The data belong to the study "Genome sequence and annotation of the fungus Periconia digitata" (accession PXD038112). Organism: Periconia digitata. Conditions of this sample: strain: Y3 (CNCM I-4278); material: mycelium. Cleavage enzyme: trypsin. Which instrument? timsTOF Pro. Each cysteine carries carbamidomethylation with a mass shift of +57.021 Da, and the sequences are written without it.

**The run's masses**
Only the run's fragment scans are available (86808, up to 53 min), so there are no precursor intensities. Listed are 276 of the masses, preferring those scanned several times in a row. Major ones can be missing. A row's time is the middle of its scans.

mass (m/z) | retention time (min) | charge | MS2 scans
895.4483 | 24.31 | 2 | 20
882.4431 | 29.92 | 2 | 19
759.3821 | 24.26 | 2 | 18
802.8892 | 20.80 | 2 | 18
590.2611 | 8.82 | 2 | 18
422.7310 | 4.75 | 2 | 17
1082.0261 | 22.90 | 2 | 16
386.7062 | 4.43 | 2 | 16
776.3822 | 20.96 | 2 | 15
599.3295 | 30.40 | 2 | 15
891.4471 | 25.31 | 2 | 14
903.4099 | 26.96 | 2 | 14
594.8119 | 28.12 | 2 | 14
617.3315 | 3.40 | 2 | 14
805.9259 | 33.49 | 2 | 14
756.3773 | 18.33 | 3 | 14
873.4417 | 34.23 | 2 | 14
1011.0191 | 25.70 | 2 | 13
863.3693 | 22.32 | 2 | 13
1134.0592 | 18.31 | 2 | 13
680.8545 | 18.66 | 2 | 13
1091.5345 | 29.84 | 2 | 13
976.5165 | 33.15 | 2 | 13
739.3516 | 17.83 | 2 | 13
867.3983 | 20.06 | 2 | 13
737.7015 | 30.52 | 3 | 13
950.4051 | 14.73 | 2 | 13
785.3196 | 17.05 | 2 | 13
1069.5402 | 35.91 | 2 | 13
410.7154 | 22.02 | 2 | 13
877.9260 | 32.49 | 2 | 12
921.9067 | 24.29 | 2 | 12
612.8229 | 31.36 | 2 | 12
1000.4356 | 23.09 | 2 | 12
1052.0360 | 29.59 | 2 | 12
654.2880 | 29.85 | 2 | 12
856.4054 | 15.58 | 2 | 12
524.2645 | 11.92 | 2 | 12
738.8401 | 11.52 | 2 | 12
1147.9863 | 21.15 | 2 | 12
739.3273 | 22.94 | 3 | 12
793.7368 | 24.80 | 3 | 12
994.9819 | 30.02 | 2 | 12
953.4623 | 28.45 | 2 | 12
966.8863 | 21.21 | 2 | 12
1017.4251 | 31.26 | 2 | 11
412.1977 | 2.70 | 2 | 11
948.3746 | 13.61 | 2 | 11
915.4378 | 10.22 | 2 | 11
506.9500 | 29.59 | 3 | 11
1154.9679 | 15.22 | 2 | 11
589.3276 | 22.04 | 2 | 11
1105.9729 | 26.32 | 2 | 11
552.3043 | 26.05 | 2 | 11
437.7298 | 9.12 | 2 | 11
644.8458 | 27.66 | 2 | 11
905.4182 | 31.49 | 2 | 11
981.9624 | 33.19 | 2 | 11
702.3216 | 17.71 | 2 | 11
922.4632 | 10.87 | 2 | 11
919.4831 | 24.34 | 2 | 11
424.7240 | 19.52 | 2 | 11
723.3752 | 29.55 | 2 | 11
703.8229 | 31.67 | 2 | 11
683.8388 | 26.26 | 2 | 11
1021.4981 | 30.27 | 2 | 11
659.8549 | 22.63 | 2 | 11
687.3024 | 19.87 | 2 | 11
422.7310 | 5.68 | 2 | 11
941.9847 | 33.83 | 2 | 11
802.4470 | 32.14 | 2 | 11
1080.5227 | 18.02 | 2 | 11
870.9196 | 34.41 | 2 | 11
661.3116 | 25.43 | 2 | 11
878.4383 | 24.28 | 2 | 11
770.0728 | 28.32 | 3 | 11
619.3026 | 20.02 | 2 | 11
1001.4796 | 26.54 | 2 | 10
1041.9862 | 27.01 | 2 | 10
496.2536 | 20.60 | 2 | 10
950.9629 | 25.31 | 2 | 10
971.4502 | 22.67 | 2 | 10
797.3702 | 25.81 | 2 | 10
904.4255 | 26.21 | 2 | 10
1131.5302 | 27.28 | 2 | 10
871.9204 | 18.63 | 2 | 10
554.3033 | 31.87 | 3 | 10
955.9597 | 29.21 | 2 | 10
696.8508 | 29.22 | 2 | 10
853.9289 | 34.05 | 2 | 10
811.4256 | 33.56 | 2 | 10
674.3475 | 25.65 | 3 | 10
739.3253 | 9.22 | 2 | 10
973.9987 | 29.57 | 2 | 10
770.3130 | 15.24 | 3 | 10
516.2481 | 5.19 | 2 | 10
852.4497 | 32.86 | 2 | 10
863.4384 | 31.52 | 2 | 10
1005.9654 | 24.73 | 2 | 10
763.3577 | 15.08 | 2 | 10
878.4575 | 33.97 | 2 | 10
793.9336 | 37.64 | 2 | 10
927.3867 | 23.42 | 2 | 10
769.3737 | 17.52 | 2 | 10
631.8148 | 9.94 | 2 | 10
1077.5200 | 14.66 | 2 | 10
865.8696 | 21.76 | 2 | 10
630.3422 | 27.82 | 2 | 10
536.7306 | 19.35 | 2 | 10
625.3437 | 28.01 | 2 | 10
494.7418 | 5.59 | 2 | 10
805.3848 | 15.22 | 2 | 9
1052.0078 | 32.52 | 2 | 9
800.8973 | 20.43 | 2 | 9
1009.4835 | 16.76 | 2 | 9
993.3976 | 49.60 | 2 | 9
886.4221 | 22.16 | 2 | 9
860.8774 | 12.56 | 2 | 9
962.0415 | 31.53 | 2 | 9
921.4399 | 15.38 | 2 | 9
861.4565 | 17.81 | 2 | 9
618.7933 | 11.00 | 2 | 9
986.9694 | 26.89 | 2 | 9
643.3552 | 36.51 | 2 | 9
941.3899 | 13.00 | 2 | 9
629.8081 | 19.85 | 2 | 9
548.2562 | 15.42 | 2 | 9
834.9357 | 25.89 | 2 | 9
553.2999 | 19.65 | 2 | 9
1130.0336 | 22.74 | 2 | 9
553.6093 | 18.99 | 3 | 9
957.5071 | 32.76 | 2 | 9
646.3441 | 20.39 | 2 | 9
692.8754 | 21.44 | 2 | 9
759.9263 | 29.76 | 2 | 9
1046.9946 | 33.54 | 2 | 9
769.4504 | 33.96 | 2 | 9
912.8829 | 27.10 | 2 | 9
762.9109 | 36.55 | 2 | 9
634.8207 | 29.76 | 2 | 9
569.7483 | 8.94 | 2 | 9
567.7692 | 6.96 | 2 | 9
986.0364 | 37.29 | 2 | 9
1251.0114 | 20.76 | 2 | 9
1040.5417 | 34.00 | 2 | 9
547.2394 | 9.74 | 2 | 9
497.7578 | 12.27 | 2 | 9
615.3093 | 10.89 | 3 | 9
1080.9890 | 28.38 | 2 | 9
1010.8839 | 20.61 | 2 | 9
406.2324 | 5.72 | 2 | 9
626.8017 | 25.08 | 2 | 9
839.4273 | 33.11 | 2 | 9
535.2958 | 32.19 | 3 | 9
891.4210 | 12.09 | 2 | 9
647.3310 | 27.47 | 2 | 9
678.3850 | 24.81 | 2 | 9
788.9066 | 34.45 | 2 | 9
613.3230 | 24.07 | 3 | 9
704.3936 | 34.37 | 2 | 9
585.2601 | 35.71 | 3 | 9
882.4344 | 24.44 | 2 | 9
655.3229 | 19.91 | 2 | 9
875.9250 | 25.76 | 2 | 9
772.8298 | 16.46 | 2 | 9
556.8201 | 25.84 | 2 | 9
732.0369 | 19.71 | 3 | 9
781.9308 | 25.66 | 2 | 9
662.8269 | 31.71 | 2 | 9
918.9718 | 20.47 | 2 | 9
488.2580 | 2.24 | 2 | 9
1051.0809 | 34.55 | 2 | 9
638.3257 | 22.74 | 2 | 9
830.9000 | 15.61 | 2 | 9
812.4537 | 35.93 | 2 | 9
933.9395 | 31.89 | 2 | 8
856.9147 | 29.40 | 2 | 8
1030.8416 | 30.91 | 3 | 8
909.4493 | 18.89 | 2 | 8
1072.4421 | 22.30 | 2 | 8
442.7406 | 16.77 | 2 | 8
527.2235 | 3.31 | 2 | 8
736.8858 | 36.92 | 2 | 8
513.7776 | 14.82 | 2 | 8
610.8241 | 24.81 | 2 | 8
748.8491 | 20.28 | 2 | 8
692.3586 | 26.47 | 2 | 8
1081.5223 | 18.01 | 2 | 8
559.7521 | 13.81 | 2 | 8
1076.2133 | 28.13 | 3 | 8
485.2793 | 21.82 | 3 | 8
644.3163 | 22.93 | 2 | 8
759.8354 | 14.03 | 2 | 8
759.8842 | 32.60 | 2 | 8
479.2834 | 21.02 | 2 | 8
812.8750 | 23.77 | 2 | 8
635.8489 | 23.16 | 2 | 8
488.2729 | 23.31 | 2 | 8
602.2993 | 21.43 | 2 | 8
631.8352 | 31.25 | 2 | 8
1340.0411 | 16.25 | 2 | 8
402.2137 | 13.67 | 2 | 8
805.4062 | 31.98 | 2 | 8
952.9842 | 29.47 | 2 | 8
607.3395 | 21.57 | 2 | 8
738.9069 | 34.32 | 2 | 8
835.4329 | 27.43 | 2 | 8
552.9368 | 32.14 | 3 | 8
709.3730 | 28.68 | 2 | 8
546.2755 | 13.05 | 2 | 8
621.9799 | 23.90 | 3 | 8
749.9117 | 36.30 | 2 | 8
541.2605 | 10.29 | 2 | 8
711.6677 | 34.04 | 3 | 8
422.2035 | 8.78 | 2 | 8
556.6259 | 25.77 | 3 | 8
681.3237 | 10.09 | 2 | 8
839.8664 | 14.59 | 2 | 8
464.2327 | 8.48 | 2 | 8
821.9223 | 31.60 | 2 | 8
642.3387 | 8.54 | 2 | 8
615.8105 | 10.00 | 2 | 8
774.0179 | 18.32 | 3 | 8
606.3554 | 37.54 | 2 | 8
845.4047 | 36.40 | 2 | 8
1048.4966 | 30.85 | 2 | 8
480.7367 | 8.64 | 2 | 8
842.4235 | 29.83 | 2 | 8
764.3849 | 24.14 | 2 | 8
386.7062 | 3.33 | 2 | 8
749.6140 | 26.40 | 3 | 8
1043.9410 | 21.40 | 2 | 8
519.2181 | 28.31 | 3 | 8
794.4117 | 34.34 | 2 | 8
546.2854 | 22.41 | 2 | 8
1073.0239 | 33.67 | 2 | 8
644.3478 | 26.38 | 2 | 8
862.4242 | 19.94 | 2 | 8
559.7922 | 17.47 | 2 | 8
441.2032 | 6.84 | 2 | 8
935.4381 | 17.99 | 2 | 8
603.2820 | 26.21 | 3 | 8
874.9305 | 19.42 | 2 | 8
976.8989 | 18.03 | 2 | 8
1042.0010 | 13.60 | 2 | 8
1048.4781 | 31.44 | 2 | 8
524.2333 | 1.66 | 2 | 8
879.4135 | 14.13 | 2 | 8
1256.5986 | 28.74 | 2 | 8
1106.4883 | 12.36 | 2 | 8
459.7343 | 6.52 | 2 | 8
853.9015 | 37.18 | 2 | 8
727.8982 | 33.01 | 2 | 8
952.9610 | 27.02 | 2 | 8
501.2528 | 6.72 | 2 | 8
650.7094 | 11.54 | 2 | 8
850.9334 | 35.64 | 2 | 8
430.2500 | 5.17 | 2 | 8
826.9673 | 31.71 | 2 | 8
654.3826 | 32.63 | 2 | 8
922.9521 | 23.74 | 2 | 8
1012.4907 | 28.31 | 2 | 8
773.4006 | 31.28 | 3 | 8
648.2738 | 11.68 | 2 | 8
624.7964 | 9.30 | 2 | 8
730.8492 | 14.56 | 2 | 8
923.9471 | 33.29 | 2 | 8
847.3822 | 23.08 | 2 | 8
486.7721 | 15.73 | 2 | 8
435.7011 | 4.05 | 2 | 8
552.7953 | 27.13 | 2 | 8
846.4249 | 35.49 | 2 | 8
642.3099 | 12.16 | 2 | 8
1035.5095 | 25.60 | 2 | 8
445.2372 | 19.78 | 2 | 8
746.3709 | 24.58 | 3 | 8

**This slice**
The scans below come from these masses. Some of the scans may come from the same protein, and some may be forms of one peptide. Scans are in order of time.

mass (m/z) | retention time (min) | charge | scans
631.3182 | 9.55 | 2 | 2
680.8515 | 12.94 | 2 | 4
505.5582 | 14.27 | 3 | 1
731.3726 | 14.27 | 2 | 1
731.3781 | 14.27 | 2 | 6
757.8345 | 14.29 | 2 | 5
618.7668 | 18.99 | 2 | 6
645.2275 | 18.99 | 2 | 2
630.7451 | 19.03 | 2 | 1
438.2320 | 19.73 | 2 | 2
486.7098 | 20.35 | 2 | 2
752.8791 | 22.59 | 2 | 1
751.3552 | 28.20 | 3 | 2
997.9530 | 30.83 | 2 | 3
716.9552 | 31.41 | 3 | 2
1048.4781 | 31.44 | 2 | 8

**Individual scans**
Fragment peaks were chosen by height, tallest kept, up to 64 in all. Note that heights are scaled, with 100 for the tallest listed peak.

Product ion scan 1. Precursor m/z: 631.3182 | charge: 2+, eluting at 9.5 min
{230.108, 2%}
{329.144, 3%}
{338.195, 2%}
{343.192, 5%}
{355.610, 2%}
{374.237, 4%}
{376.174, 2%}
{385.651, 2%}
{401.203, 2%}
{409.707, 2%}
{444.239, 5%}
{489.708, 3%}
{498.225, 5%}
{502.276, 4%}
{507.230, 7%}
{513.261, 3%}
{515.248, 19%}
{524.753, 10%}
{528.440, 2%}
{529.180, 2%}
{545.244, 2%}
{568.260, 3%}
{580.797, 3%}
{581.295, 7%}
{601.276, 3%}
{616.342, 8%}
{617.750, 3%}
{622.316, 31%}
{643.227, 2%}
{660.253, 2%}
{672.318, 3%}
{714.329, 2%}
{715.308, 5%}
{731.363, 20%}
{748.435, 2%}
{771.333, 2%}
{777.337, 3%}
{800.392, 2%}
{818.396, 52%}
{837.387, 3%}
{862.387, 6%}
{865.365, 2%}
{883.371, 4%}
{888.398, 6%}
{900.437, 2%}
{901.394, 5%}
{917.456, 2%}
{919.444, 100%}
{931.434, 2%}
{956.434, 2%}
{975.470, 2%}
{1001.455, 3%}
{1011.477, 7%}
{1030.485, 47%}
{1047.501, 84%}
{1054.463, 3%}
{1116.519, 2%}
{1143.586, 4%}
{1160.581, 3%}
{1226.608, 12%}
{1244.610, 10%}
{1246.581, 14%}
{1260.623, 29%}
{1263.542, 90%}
Putative IDs: {"TLQTSDNQNIK": "firm"}
From: E3 ubiquitin ligase complex SCF subunit (PDIGIT_LOCUS6329, A0A9W4XQ39)
Peak identities:
374.237 → y3+
616.342 → y5+
731.363 → y6+
818.396 → y7+
409.707 → y7++
919.444 → y8+
1047.501 → y9+
1160.581 → y10+
580.797 → y10++
343.192 → b3+
444.239 → b4+
888.398 → b8+
714.329 → y6-NH3+
800.392 → y7-H2O+
1030.485 → y9-NH3+
515.248 → y9-H2O++
513.261 → b5-H2O+
622.316 → p-H2O++

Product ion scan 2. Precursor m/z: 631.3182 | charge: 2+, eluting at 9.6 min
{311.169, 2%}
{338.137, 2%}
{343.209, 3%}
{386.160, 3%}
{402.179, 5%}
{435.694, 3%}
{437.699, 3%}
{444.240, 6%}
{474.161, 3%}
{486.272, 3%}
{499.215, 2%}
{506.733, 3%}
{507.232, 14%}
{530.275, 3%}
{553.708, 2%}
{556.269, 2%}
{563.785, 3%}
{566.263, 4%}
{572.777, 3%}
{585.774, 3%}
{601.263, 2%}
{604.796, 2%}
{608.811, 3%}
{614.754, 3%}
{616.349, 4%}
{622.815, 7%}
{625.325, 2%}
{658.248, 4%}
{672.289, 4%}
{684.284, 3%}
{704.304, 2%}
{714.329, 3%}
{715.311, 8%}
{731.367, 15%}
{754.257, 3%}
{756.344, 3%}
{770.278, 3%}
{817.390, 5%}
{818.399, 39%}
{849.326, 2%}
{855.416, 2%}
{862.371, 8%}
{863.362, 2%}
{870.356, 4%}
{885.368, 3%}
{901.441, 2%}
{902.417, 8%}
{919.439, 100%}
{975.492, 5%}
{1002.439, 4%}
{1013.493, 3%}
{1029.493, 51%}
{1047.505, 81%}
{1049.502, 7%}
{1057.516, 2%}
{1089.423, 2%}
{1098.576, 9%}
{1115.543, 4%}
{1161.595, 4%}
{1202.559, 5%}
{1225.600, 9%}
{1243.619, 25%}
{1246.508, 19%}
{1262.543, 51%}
Same precursor as scan 1 and at about the same time. Recurring here: scan 1's b4+, y5+, y6+, y7+, y8+ and y9+.
Putative IDs: {"TLQTSDNQNIK": "firm"}
From: E3 ubiquitin ligase complex SCF subunit (PDIGIT_LOCUS6329, A0A9W4XQ39)
Peak identities:
616.349 → y5+
731.367 → y6+
818.399 → y7+
919.439 → y8+
1047.505 → y9+
444.240 → b4+
1002.439 → b9+
1115.543 → b10+
714.329 → y6-NH3+
901.441 → y8-H2O+
902.417 → y8-NH3+
1029.493 → y9-H2O+
622.815 → p-NH3++

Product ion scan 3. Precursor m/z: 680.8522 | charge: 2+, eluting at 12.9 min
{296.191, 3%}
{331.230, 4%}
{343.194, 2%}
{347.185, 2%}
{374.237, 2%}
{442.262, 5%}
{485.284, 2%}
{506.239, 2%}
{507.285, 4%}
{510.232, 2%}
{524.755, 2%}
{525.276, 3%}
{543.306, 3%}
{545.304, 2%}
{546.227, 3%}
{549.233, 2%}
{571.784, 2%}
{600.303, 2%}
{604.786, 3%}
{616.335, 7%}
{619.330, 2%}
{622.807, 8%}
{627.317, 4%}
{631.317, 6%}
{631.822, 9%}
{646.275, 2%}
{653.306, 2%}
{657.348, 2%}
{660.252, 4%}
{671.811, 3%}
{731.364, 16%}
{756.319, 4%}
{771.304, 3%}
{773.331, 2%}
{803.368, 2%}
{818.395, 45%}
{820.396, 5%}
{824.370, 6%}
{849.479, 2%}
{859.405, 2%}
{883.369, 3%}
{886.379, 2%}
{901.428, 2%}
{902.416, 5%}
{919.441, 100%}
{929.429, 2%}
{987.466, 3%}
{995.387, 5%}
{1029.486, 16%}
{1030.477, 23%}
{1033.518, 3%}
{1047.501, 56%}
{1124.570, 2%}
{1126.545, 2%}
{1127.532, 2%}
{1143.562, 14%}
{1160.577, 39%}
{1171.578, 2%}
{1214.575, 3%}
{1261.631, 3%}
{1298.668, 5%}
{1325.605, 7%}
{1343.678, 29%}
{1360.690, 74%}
Against scan 1, this peptide measures about 99.07 Da heavier. Recurring here: that scan's y3+, y5+, y6+, y7+, y8+, y9+ and y10+. Shifted by that mass: that scan's b3+ to 442.262 (b4+ here), b4+ to 543.306 (b5+ here), b8+ to 987.466 (b9+ here).
Putative IDs: {"VTLQTSDNQNIK": "firm"}
From: E3 ubiquitin ligase complex SCF subunit (PDIGIT_LOCUS6329, A0A9W4XQ39)
Peak identities:
374.237 → y3+
616.335 → y5+
731.364 → y6+
818.395 → y7+
919.441 → y8+
1047.501 → y9+
1160.577 → y10+
1261.631 → y11+
631.317 → y11++
442.262 → b4+
543.306 → b5+
859.405 → b8+
987.466 → b9+
901.428 → y8-H2O+
902.416 → y8-NH3+
1029.486 → y9-H2O+
1030.477 → y9-NH3+
1143.562 → y10-NH3+
571.784 → y10-H2O++
622.807 → y11-NH3++
296.191 → b3-H2O+
1360.690 → p+
343.194 → internal TLQ
631.822 → y11++ isotope

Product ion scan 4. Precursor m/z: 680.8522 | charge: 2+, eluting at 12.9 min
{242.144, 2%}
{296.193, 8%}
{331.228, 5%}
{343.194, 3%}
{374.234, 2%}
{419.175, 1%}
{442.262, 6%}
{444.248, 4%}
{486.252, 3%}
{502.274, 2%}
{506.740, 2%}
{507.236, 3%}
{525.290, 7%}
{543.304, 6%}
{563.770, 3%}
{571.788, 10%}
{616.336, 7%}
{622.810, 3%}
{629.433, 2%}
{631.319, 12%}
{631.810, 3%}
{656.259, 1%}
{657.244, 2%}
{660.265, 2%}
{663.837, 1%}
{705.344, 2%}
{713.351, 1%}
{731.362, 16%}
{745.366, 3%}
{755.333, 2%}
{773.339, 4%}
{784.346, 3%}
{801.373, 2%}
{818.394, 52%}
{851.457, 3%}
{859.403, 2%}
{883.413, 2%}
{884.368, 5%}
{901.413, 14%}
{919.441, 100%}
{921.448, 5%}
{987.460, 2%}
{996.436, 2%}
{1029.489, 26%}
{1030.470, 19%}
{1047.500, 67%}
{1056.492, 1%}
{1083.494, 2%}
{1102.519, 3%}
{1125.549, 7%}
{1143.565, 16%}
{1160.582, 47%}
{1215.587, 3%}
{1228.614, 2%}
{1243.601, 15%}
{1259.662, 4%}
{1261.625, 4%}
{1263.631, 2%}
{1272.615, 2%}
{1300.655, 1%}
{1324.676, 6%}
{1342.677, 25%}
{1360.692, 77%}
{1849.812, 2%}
The same precursor as scan 3 and at about the same time. Recurring here: that scan's y5+, y6+, y7+, y8+, y9+, y10+, y11+ and y11++.
Putative IDs: {"VTLQTSDNQNIK": "firm"}
From: E3 ubiquitin ligase complex SCF subunit (PDIGIT_LOCUS6329, A0A9W4XQ39)
Peak identities:
374.234 → y3+
616.336 → y5+
731.362 → y6+
818.394 → y7+
919.441 → y8+
1047.500 → y9+
1160.582 → y10+
1261.625 → y11+
631.319 → y11++
442.262 → b4+
543.304 → b5+
745.366 → b7+
859.403 → b8+
987.460 → b9+
713.351 → y6-H2O+
801.373 → y7-NH3+
1029.489 → y9-H2O+
1030.470 → y9-NH3+
1143.565 → y10-NH3+
571.788 → y10-H2O++
622.810 → y11-NH3++
296.193 → b3-H2O+
1083.494 → b10-H2O+
1360.692 → p+
343.194 → internal TLQ

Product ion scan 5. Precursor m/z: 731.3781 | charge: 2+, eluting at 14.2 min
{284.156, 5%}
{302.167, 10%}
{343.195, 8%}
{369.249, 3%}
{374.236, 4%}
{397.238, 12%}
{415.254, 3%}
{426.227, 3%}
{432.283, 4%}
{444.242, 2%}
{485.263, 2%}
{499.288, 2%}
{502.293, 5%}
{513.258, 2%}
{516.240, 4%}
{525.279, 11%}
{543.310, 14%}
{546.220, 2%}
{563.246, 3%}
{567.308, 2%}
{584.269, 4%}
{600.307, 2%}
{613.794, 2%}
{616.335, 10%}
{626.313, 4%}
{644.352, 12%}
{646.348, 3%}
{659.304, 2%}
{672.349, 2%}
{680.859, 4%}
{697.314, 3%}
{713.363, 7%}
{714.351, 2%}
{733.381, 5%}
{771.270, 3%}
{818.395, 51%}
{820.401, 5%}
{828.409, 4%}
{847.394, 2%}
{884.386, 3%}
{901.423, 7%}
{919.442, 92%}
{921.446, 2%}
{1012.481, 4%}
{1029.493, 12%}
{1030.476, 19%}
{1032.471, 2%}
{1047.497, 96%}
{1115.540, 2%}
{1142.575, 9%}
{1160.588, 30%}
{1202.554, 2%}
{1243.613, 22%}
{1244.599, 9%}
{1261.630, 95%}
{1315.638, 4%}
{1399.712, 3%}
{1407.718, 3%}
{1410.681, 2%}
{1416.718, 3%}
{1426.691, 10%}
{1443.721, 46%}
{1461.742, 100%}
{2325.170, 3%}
Compared with scan 3, this peptide measures about 101.05 Da heavier. Shared peaks include that scan's y3+, y5+, y7+, y8+, y9+, y10+ and y11+. Shifted by that mass: that scan's b4+ to 543.310 (b5+ here), b5+ to 644.352 (b6+ here).
Putative IDs: {"TVTLQTSDNQNIK": "firm"}
From: E3 ubiquitin ligase complex SCF subunit (PDIGIT_LOCUS6329, A0A9W4XQ39)
Peak identities:
374.236 → y3+
502.293 → y4+
616.335 → y5+
818.395 → y7+
919.442 → y8+
1047.497 → y9+
1160.588 → y10+
1261.630 → y11+
680.859 → y12++
302.167 → b3+
415.254 → b4+
543.310 → b5+
644.352 → b6+
1202.554 → b11+
1315.638 → b12+
485.263 → y4-NH3+
901.423 → y8-H2O+
1029.493 → y9-H2O+
1030.476 → y9-NH3+
1142.575 → y10-H2O+
1243.613 → y11-H2O+
1244.599 → y11-NH3+
284.156 → b3-H2O+
397.238 → b4-H2O+
828.409 → b8-H2O+
1461.742 → p+
343.195 → internal TLQ
444.242 → internal TLQT

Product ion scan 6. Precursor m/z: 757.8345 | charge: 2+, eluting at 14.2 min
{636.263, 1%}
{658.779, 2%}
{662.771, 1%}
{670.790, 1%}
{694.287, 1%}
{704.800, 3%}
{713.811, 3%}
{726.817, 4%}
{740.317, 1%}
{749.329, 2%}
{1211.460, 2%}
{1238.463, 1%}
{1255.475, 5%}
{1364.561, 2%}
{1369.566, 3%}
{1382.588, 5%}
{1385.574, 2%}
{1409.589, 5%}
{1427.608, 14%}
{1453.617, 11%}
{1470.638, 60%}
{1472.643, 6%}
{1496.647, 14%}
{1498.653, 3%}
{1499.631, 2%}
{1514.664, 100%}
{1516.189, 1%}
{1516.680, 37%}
Putative IDs: unassigned

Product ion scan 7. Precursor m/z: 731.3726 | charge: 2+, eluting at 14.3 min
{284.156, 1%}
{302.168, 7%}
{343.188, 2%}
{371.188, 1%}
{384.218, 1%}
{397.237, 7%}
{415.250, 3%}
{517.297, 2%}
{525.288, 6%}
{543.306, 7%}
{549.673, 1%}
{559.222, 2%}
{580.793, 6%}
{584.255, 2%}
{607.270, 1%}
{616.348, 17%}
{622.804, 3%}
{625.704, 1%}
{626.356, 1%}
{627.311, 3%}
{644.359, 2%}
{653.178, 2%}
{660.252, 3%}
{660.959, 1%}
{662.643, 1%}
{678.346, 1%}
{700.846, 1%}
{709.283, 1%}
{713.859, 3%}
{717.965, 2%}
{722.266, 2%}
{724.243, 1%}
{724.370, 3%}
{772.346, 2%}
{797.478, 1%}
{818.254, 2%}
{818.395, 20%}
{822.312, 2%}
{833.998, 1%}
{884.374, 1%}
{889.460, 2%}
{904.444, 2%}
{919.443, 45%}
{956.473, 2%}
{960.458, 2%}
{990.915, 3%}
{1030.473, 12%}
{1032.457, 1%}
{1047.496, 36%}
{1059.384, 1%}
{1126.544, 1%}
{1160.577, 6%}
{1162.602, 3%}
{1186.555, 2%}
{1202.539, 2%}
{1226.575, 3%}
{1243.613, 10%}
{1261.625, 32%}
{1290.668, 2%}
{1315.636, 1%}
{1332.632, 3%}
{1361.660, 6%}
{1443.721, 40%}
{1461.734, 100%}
The same precursor as scan 5 and at about the same time. The peaks in common include that scan's b6+, b11+, b12+, y7+, y8+, y9+, y10+ and y11+.
Putative IDs: {"TVTLQTSDNQNIK": "firm"}
From: E3 ubiquitin ligase complex SCF subunit (PDIGIT_LOCUS6329, A0A9W4XQ39)
Peak identities:
818.395 → y7+
919.443 → y8+
1047.496 → y9+
1160.577 → y10+
580.793 → y10++
1261.625 → y11+
302.168 → b3+
415.250 → b4+
543.306 → b5+
644.359 → b6+
960.458 → b9+
1202.539 → b11+
1315.636 → b12+
1030.473 → y9-NH3+
1243.613 → y11-H2O+
622.804 → y11-NH3++
284.156 → b3-H2O+
397.237 → b4-H2O+
1461.734 → p+

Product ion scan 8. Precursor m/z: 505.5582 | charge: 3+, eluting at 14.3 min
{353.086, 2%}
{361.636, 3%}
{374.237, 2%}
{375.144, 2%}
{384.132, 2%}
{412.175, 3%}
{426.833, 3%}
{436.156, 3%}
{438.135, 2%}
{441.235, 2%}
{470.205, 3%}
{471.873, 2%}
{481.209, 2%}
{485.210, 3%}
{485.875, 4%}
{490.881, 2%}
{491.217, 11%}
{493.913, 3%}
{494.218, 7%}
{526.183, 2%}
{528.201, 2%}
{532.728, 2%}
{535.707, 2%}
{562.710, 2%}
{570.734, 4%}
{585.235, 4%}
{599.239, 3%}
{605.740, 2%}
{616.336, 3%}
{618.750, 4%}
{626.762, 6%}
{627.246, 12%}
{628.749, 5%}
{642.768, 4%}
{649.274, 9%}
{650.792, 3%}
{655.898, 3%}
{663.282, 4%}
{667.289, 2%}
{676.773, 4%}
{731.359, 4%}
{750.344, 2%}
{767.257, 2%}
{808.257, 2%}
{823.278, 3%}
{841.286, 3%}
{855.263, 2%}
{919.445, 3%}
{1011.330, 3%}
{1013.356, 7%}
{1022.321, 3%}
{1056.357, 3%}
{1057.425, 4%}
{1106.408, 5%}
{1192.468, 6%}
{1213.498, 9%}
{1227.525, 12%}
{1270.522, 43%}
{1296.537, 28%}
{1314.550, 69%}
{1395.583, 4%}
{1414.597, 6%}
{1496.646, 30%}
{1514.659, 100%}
Relative to scan 5, the neutral mass is about 52.91 Da heavier. The peaks in common include scan 5's y3+ and y5+. Moved by the same mass: scan 5's y10+ to 1213.498, y11+ to 1314.550.
Putative IDs: {"TVTLQTSDNQNIK plus an iron(III) ion in place of three protons (+52.911 Da), site not determined": "good"}
From: E3 ubiquitin ligase complex SCF subunit (PDIGIT_LOCUS6329, A0A9W4XQ39)
Peak identities:
374.237 → y3+
616.336 → y5+
436.156 → y7++
1213.498 → y10+
1314.550 → y11+
471.873 → y12+++
1013.356 → b9+
767.257 → y6-NH3+
384.132 → y6-NH3++
1296.537 → y11-H2O+
1395.583 → y12-H2O+
1514.659 → p+

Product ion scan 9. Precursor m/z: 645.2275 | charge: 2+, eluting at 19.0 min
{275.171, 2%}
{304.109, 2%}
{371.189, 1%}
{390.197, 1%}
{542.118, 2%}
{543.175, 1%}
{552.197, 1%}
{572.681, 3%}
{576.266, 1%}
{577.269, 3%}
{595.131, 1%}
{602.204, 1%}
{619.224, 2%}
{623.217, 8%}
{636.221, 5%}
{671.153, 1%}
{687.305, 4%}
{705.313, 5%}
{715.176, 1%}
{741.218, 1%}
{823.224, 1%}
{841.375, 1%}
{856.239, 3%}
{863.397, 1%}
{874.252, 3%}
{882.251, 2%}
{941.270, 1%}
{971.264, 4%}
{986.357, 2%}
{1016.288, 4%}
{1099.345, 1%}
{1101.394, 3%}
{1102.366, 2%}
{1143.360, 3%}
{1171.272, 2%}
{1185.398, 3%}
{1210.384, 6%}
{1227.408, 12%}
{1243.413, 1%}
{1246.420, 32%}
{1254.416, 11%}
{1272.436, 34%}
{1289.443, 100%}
Putative IDs: {"STDIDEWDQK and an iron(III) ion in place of three protons (+52.911 Da), position not fixed by the fragments": "tentative"}
From: E3 ubiquitin ligase complex SCF subunit (PDIGIT_LOCUS6329, A0A9W4XQ39), if the peptide is right
Peak identities:
275.171 → y2+
390.197 → y3+
986.357 → y7+
304.109 → b3+
1143.360 → b9+
741.218 → y5-NH3+
856.239 → y6-NH3+
1185.398 → y9-NH3+
882.251 → b7-H2O+
636.221 → p-H2O++
1289.443 → p+

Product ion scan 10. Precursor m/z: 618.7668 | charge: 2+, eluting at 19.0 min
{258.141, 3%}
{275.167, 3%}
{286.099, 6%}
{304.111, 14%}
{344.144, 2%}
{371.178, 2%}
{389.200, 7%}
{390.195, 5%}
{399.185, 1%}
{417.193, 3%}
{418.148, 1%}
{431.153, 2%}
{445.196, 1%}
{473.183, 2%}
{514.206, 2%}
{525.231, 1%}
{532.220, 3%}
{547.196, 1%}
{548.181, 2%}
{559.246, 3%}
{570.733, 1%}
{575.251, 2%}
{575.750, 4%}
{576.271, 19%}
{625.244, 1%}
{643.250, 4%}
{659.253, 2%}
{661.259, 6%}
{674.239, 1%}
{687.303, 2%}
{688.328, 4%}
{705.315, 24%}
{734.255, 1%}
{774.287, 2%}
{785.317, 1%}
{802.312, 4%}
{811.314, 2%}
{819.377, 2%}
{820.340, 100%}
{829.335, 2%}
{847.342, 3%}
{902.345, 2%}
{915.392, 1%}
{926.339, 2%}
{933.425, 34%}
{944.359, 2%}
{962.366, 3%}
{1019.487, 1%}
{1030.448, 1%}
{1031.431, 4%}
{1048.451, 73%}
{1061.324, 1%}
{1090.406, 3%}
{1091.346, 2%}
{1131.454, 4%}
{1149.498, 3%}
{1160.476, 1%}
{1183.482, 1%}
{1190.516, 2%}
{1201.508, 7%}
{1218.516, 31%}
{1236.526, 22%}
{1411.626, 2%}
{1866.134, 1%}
Putative IDs: {"STDIDEWDQK": "firm"}
From: E3 ubiquitin ligase complex SCF subunit (PDIGIT_LOCUS6329, A0A9W4XQ39)
Peak identities:
275.167 → y2+
390.195 → y3+
576.271 → y4+
705.315 → y5+
820.340 → y6+
933.425 → y7+
1048.451 → y8+
1149.498 → y9+
575.251 → y9++
304.111 → b3+
417.193 → b4+
532.220 → b5+
661.259 → b6+
847.342 → b7+
962.366 → b8+
258.141 → y2-NH3+
559.246 → y4-NH3+
687.303 → y5-H2O+
1030.448 → y8-H2O+
1031.431 → y8-NH3+
286.099 → b3-H2O+
399.185 → b4-H2O+
514.206 → b5-H2O+
643.250 → b6-H2O+
829.335 → b7-H2O+
944.359 → b8-H2O+
389.200 → a4+
1236.526 → p+
344.144 → internal DID
431.153 → internal DEW
473.183 → internal DIDE

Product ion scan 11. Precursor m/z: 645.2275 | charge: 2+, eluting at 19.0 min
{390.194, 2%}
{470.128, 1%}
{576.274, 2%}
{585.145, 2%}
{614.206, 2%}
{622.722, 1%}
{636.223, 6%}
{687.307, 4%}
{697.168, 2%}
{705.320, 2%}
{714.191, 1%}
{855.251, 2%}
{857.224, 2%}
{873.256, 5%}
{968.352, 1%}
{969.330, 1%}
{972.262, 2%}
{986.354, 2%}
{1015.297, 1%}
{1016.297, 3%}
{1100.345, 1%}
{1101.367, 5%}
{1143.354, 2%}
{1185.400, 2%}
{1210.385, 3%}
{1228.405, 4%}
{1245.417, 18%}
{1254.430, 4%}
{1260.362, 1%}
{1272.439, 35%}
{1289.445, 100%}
Compared with scan 10, this peptide measures about 52.92 Da heavier. The peaks in common include scan 10's y3+, y4+ and y5+. Moved by the same mass: scan 10's b5+ to 585.145, b6+ to 714.191, b8+ to 1015.297, y6+ to 873.256, y7+ to 986.354.
Putative IDs: {"STDIDEWDQK and an iron(III) ion in place of three protons (+52.911 Da), position not fixed by the fragments": "good"}
From: E3 ubiquitin ligase complex SCF subunit (PDIGIT_LOCUS6329, A0A9W4XQ39)
Peak identities:
390.194 → y3+
576.274 → y4+
705.320 → y5+
873.256 → y6+
986.354 → y7+
1101.367 → y8+
585.145 → b5+
714.191 → b6+
1015.297 → b8+
1143.354 → b9+
687.307 → y5-H2O+
855.251 → y6-H2O+
969.330 → y7-NH3+
1185.400 → y9-NH3+
636.223 → p-H2O++

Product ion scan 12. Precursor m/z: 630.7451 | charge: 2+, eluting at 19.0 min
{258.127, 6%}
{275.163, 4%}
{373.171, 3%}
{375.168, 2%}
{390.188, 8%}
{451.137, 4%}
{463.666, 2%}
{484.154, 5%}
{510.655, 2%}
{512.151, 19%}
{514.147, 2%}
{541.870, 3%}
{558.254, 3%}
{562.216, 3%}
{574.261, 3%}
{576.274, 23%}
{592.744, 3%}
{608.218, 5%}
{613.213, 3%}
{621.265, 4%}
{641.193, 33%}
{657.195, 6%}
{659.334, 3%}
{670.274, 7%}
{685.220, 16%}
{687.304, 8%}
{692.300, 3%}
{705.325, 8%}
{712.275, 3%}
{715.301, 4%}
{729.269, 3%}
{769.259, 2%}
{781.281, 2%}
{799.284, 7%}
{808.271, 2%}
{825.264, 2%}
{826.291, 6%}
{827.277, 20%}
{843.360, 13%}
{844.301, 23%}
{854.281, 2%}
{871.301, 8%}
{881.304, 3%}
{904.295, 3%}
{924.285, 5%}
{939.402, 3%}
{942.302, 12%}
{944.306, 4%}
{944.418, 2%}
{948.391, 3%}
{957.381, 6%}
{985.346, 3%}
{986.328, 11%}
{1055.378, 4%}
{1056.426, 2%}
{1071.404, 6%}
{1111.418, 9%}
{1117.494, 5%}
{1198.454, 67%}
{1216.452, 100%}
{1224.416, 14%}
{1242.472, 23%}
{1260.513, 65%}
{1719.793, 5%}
Against scan 10, this peptide measures about 23.96 Da heavier. Recurring here: scan 10's y4+. Shifted by that mass: scan 10's b6+ to 685.220, b7+ to 871.301, b8+ to 986.328, y6+ to 844.301, y7+ to 957.381.
Putative IDs: {"STDIDEWDQK, carrying an aluminium ion in place of three protons (+23.958 Da) at an undetermined site": "good"}
From: E3 ubiquitin ligase complex SCF subunit (PDIGIT_LOCUS6329, A0A9W4XQ39)
Peak identities:
576.274 → y4+
844.301 → y6+
957.381 → y7+
685.220 → b6+
871.301 → b7+
986.328 → b8+
373.171 → y3-NH3+
687.304 → y5-H2O+
826.291 → y6-H2O+
827.277 → y6-NH3+
1055.378 → y8-NH3+

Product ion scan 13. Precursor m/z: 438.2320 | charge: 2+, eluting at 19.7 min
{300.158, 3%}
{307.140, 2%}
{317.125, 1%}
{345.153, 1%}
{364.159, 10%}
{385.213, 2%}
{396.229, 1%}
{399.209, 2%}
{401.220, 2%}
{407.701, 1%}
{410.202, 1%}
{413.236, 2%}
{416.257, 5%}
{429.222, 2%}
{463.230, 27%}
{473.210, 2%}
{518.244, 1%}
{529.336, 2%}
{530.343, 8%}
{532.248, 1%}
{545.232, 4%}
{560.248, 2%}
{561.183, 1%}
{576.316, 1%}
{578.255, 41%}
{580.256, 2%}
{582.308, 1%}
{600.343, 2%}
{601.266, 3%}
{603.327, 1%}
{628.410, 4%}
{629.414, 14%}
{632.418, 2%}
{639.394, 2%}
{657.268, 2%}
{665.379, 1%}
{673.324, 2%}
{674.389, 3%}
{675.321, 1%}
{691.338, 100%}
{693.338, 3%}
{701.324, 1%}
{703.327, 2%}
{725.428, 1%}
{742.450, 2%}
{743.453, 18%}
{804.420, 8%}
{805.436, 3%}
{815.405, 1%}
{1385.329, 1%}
Putative IDs: {"ALLDVGCK": "firm"}
From: E3 ubiquitin ligase complex SCF subunit (PDIGIT_LOCUS6329, A0A9W4XQ39)
Peak identities:
307.140 → y2+
364.159 → y3+
463.230 → y4+
578.255 → y5+
691.338 → y6+
804.420 → y7+
413.236 → b4+
560.248 → y5-H2O+
673.324 → y6-H2O+
317.125 → internal VGC

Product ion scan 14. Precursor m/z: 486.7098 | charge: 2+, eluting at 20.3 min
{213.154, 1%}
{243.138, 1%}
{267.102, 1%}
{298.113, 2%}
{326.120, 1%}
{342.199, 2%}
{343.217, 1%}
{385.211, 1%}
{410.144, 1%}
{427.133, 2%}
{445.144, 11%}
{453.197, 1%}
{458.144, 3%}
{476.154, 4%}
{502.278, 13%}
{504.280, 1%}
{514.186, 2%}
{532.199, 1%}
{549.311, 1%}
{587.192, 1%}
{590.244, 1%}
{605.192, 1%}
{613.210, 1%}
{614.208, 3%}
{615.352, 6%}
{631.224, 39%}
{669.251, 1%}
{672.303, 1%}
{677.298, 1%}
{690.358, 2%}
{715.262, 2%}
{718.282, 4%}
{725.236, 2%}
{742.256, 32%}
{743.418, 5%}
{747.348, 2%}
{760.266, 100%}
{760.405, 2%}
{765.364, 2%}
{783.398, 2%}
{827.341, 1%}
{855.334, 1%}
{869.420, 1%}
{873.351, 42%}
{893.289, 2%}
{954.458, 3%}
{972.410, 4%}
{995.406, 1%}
Putative IDs: {"VLEWCEH": "firm"}
From: E3 ubiquitin ligase complex SCF subunit (PDIGIT_LOCUS6329, A0A9W4XQ39)
Peak identities:
445.144 → y3+
631.224 → y4+
760.266 → y5+
873.351 → y6+
342.199 → b3+
427.133 → y3-H2O+
613.210 → y4-H2O+
742.256 → y5-H2O+
855.334 → y6-H2O+
972.410 → p+
458.144 → internal EWC-H2O
476.154 → internal EWC

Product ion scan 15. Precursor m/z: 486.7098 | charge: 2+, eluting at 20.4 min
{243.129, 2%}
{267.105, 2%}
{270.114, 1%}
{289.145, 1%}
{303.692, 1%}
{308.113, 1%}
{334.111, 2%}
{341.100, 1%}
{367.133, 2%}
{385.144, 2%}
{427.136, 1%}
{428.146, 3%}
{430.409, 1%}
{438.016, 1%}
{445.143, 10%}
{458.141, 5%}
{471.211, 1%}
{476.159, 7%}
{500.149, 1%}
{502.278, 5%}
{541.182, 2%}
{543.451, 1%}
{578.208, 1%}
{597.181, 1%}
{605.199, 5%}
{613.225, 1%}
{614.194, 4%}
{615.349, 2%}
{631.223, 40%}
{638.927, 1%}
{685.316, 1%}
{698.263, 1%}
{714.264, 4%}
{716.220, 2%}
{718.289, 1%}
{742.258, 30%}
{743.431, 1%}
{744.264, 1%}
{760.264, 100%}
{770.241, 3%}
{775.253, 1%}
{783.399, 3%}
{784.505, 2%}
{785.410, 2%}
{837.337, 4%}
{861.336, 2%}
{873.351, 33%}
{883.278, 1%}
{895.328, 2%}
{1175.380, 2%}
Same precursor as scan 14 and at about the same time. Recurring here: scan 14's y3+, y4+, y5+ and y6+.
Putative IDs: {"VLEWCEH": "firm"}
From: E3 ubiquitin ligase complex SCF subunit (PDIGIT_LOCUS6329, A0A9W4XQ39)
Peak identities:
445.143 → y3+
631.223 → y4+
760.264 → y5+
873.351 → y6+
267.105 → y2-H2O+
427.136 → y3-H2O+
613.225 → y4-H2O+
742.258 → y5-H2O+
476.159 → internal EWC
605.199 → internal EWCE

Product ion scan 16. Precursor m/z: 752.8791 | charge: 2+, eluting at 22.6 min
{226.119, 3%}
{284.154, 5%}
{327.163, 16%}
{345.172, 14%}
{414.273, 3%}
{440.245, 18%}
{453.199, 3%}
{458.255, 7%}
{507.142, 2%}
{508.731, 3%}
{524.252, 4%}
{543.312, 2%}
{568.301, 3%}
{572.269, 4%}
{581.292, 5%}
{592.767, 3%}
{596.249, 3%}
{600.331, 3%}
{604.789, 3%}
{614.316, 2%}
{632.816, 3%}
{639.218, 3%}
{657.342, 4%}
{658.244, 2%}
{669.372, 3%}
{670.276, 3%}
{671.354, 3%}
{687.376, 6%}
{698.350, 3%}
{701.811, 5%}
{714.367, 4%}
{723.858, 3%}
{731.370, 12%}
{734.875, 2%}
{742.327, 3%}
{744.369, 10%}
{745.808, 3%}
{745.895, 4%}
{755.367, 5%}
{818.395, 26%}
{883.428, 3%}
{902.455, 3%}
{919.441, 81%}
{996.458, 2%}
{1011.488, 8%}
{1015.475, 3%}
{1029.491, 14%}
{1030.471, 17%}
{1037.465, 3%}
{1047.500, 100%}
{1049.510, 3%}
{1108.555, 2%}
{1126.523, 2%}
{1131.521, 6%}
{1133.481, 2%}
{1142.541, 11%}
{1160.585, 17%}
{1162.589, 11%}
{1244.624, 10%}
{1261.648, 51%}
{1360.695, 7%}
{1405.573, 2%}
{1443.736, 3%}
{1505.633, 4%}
Compared with scan 5, the neutral mass is about 43.00 Da heavier. Shared peaks include that scan's y7+, y8+, y9+, y10+ and y11+. Moved by the same mass: scan 5's b3+ to 345.172, b4+ to 458.255.
Putative IDs: {"(+43.01)-TVTLQTSDNQNIK": "good"}
From: E3 ubiquitin ligase complex SCF subunit (PDIGIT_LOCUS6329, A0A9W4XQ39)
Peak identities:
731.370 → y6+
818.395 → y7+
919.441 → y8+
1047.500 → y9+
524.252 → y9++
1160.585 → y10+
1261.648 → y11+
1360.695 → y12+
345.172 → b3+
458.255 → b4+
1131.521 → b10+
1029.491 → y9-H2O+
1030.471 → y9-NH3+
1244.624 → y11-NH3+
226.119 → b2-H2O+
327.163 → b3-H2O+
440.245 → b4-H2O+
568.301 → b5-H2O+
744.369 → p-NH3++

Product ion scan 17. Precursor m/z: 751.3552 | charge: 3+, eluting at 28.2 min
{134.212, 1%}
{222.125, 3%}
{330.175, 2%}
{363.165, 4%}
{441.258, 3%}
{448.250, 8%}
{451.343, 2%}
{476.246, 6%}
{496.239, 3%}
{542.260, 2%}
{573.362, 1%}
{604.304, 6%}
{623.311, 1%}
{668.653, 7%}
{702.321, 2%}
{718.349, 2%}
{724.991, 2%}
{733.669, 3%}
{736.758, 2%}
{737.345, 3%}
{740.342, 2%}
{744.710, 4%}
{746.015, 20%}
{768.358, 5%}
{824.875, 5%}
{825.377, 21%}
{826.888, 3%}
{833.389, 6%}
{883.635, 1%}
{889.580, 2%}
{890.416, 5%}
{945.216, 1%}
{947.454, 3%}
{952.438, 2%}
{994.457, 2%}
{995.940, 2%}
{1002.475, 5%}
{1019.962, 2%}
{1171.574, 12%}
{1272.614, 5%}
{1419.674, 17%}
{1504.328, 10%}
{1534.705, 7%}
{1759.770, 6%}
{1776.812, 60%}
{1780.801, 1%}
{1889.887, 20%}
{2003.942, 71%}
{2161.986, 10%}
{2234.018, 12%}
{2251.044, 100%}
Putative IDs: {"TFNIQNDFTPEEEDQIRR": "good"}
From: E3 ubiquitin ligase complex SCF subunit (PDIGIT_LOCUS6329, A0A9W4XQ39)
Peak identities:
1171.574 → y9+
1272.614 → y10+
1419.674 → y11+
1534.705 → y12+
824.875 → y13++
1776.812 → y14+
1889.887 → y15+
2003.942 → y16+
1002.475 → y16++
668.653 → y16+++
363.165 → b3+
476.246 → b4+
604.304 → b5+
718.349 → b6+
833.389 → b7+
1759.770 → y14-NH3+

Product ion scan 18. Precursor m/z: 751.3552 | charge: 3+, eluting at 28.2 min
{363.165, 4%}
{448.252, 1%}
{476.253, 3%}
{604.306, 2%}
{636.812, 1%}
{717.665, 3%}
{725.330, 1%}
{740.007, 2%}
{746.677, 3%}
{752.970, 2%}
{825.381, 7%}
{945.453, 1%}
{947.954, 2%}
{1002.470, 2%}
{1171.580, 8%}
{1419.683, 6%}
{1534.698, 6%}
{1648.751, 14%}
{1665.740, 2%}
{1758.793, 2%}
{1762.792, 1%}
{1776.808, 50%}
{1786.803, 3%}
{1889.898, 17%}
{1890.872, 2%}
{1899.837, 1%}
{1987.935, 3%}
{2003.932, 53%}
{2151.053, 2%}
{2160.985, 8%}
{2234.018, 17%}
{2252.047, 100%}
The same precursor as scan 17 and at about the same time. Recurring here: scan 17's b5+, y9+, y11+, y12+, y14+, y15+, y16+ and y16++.
Putative IDs: {"TFNIQNDFTPEEEDQIRR": "firm"}
From: E3 ubiquitin ligase complex SCF subunit (PDIGIT_LOCUS6329, A0A9W4XQ39)
Peak identities:
1171.580 → y9+
636.812 → y10++
1419.683 → y11+
1534.698 → y12+
1648.751 → y13+
1776.808 → y14+
1889.898 → y15+
945.453 → y15++
2003.932 → y16+
1002.470 → y16++
363.165 → b3+
476.253 → b4+
604.306 → b5+
1758.793 → y14-H2O+
448.252 → a4+
2252.047 → p+

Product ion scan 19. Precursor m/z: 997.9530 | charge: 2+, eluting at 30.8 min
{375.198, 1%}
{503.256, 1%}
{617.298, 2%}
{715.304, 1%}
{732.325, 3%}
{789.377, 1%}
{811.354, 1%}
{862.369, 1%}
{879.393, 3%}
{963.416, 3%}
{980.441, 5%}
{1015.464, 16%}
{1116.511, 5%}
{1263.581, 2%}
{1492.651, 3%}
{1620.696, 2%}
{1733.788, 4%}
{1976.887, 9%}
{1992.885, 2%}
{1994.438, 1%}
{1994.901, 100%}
Putative IDs: {"FNIQNDFTPEEEDQIR": "firm"}
From: E3 ubiquitin ligase complex SCF subunit (PDIGIT_LOCUS6329, A0A9W4XQ39)
Peak identities:
789.377 → y6+
1015.464 → y8+
1116.511 → y9+
1263.581 → y10+
1492.651 → y12+
1620.696 → y13+
1733.788 → y14+
375.198 → b3+
503.256 → b4+
617.298 → b5+
732.325 → b6+
879.393 → b7+
980.441 → b8+
715.304 → b6-NH3+
862.369 → b7-NH3+
963.416 → b8-NH3+
1994.901 → p+

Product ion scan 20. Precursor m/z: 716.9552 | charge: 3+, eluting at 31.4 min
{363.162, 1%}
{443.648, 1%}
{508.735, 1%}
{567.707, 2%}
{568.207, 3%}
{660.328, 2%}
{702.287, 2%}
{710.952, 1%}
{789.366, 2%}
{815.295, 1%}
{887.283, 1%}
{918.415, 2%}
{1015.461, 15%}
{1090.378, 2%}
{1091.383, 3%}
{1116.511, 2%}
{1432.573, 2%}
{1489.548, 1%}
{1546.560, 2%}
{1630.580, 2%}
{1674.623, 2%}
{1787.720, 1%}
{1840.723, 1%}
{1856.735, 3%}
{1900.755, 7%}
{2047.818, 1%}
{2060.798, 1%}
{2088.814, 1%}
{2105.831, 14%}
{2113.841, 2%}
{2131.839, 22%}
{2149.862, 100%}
Against scan 19, the neutral mass is about 153.95 Da heavier. Recurring here: scan 19's y6+, y8+ and y9+.
Putative IDs: {"TFNIQNDFTPEEEDQIR with an iron(III) ion in place of three protons (+52.911 Da) (unlocalised)": "good"}
From: E3 ubiquitin ligase complex SCF subunit (PDIGIT_LOCUS6329, A0A9W4XQ39)
Peak identities:
660.328 → y5+
789.366 → y6+
918.415 → y7+
1015.461 → y8+
1116.511 → y9+
1900.755 → y15+
2047.818 → y16+
363.162 → b3+
1489.548 → b12+
710.952 → p-H2O+++

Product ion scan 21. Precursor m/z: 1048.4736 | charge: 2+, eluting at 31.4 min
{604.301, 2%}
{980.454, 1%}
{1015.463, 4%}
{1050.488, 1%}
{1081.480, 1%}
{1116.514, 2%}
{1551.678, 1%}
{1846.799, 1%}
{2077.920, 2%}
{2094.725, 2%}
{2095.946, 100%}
Against scan 19, the neutral mass is about 101.04 Da heavier. Recurring here: scan 19's y8+ and y9+. Shifted by that mass: scan 19's b4+ to 604.301 (b5+ here), b7+ to 980.454 (b8+ here), b8+ to 1081.480 (b9+ here).
Putative IDs: {"TFNIQNDFTPEEEDQIR": "tentative"}
From: E3 ubiquitin ligase complex SCF subunit (PDIGIT_LOCUS6329, A0A9W4XQ39), if the peptide is right
Peak identities:
1015.463 → y8+
1116.514 → y9+
604.301 → b5+
980.454 → b8+
1081.480 → b9+
2095.946 → p+

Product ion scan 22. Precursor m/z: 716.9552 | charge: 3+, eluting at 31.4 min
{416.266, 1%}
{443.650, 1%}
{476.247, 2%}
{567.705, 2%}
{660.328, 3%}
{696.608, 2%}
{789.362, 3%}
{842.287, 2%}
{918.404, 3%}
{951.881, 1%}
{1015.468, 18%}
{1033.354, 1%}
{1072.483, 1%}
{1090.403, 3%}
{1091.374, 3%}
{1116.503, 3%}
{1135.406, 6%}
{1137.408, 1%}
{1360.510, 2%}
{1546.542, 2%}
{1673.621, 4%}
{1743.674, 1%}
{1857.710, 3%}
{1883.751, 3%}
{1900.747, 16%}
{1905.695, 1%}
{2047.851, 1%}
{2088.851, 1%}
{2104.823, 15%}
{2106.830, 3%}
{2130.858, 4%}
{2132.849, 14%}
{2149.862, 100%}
Same precursor as scan 20 and at about the same time. Recurring here: that scan's y5+, y6+, y7+, y8+, y9+, y15+ and y16+.
Putative IDs: {"TFNIQNDFTPEEEDQIR + an iron(III) ion in place of three protons (+52.911 Da) (site open)": "good"}
From: E3 ubiquitin ligase complex SCF subunit (PDIGIT_LOCUS6329, A0A9W4XQ39)
Peak identities:
416.266 → y3+
660.328 → y5+
789.362 → y6+
918.404 → y7+
1015.468 → y8+
1116.503 → y9+
1673.621 → y13+
1900.747 → y15+
2047.851 → y16+
476.247 → b4+
1033.354 → b8+
1360.510 → b11+
1883.751 → y15-NH3+

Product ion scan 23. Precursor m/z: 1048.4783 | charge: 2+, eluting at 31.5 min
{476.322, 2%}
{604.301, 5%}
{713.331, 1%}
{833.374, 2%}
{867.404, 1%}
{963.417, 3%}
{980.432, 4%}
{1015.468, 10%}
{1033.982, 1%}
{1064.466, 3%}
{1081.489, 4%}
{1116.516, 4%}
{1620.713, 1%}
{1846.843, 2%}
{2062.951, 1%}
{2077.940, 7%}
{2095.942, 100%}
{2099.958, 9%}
Relative to scan 22, the neutral mass is about 52.90 Da lighter. Recurring here: scan 22's y8+ and y9+. Moved by the same mass: that scan's b8+ to 980.432, y13+ to 1620.713.
Putative IDs: {"TFNIQNDFTPEEEDQIR": "good"}
From: E3 ubiquitin ligase complex SCF subunit (PDIGIT_LOCUS6329, A0A9W4XQ39)
Peak identities:
1015.468 → y8+
1116.516 → y9+
1620.713 → y13+
867.404 → y14++
604.301 → b5+
833.374 → b7+
980.432 → b8+
1081.489 → b9+
963.417 → b8-NH3+
1064.466 → b9-NH3+
2095.942 → p+

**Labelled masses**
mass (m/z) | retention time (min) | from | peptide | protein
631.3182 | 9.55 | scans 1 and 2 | TLQTSDNQNIK | E3 ubiquitin ligase complex SCF subunit (A0A9W4XQ39)
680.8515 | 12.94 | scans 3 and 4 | VTLQTSDNQNIK | E3 ubiquitin ligase complex SCF subunit (A0A9W4XQ39)
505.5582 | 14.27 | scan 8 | TVTLQTSDNQNIK with an iron(III) ion in place of three protons (+52.911 Da) (unlocalised) | E3 ubiquitin ligase complex SCF subunit (A0A9W4XQ39)
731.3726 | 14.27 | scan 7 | TVTLQTSDNQNIK | E3 ubiquitin ligase complex SCF subunit (A0A9W4XQ39)
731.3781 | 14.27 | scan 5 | TVTLQTSDNQNIK | E3 ubiquitin ligase complex SCF subunit (A0A9W4XQ39)
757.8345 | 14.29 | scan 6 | unknown | -
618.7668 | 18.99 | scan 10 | STDIDEWDQK | E3 ubiquitin ligase complex SCF subunit (A0A9W4XQ39)
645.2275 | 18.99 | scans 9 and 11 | STDIDEWDQK with an iron(III) ion in place of three protons (+52.911 Da) (unlocalised) | E3 ubiquitin ligase complex SCF subunit (A0A9W4XQ39)
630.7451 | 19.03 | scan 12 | STDIDEWDQK with an aluminium ion in place of three protons (+23.958 Da); the site is not settled | E3 ubiquitin ligase complex SCF subunit (A0A9W4XQ39)
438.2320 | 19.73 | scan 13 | ALLDVGCK | E3 ubiquitin ligase complex SCF subunit (A0A9W4XQ39)
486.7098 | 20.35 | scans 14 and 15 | VLEWCEH | E3 ubiquitin ligase complex SCF subunit (A0A9W4XQ39)
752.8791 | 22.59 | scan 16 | (+43.01)-TVTLQTSDNQNIK | E3 ubiquitin ligase complex SCF subunit (A0A9W4XQ39)
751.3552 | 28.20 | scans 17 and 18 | TFNIQNDFTPEEEDQIRR | E3 ubiquitin ligase complex SCF subunit (A0A9W4XQ39)
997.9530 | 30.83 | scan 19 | FNIQNDFTPEEEDQIR | E3 ubiquitin ligase complex SCF subunit (A0A9W4XQ39)
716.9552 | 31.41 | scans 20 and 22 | TFNIQNDFTPEEEDQIR + an iron(III) ion in place of three protons (+52.911 Da) (site open) | E3 ubiquitin ligase complex SCF subunit (A0A9W4XQ39)
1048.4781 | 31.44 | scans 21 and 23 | TFNIQNDFTPEEEDQIR | E3 ubiquitin ligase complex SCF subunit (A0A9W4XQ39)

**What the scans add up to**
- Scans 1, 2, 3, 4, 5, 7, 8, 10, 11, 12, 13, 14, 15, 16, 17, 18, 19, 20, 22 and 23: 9 peptides of E3 ubiquitin ligase complex SCF subunit (PDIGIT_LOCUS6329, A0A9W4XQ39). These scans cover residues 7-19, 59-65, 84-93, 116-123 and 140-157 of its 165 residues. Scans 9 and 21 may belong here too.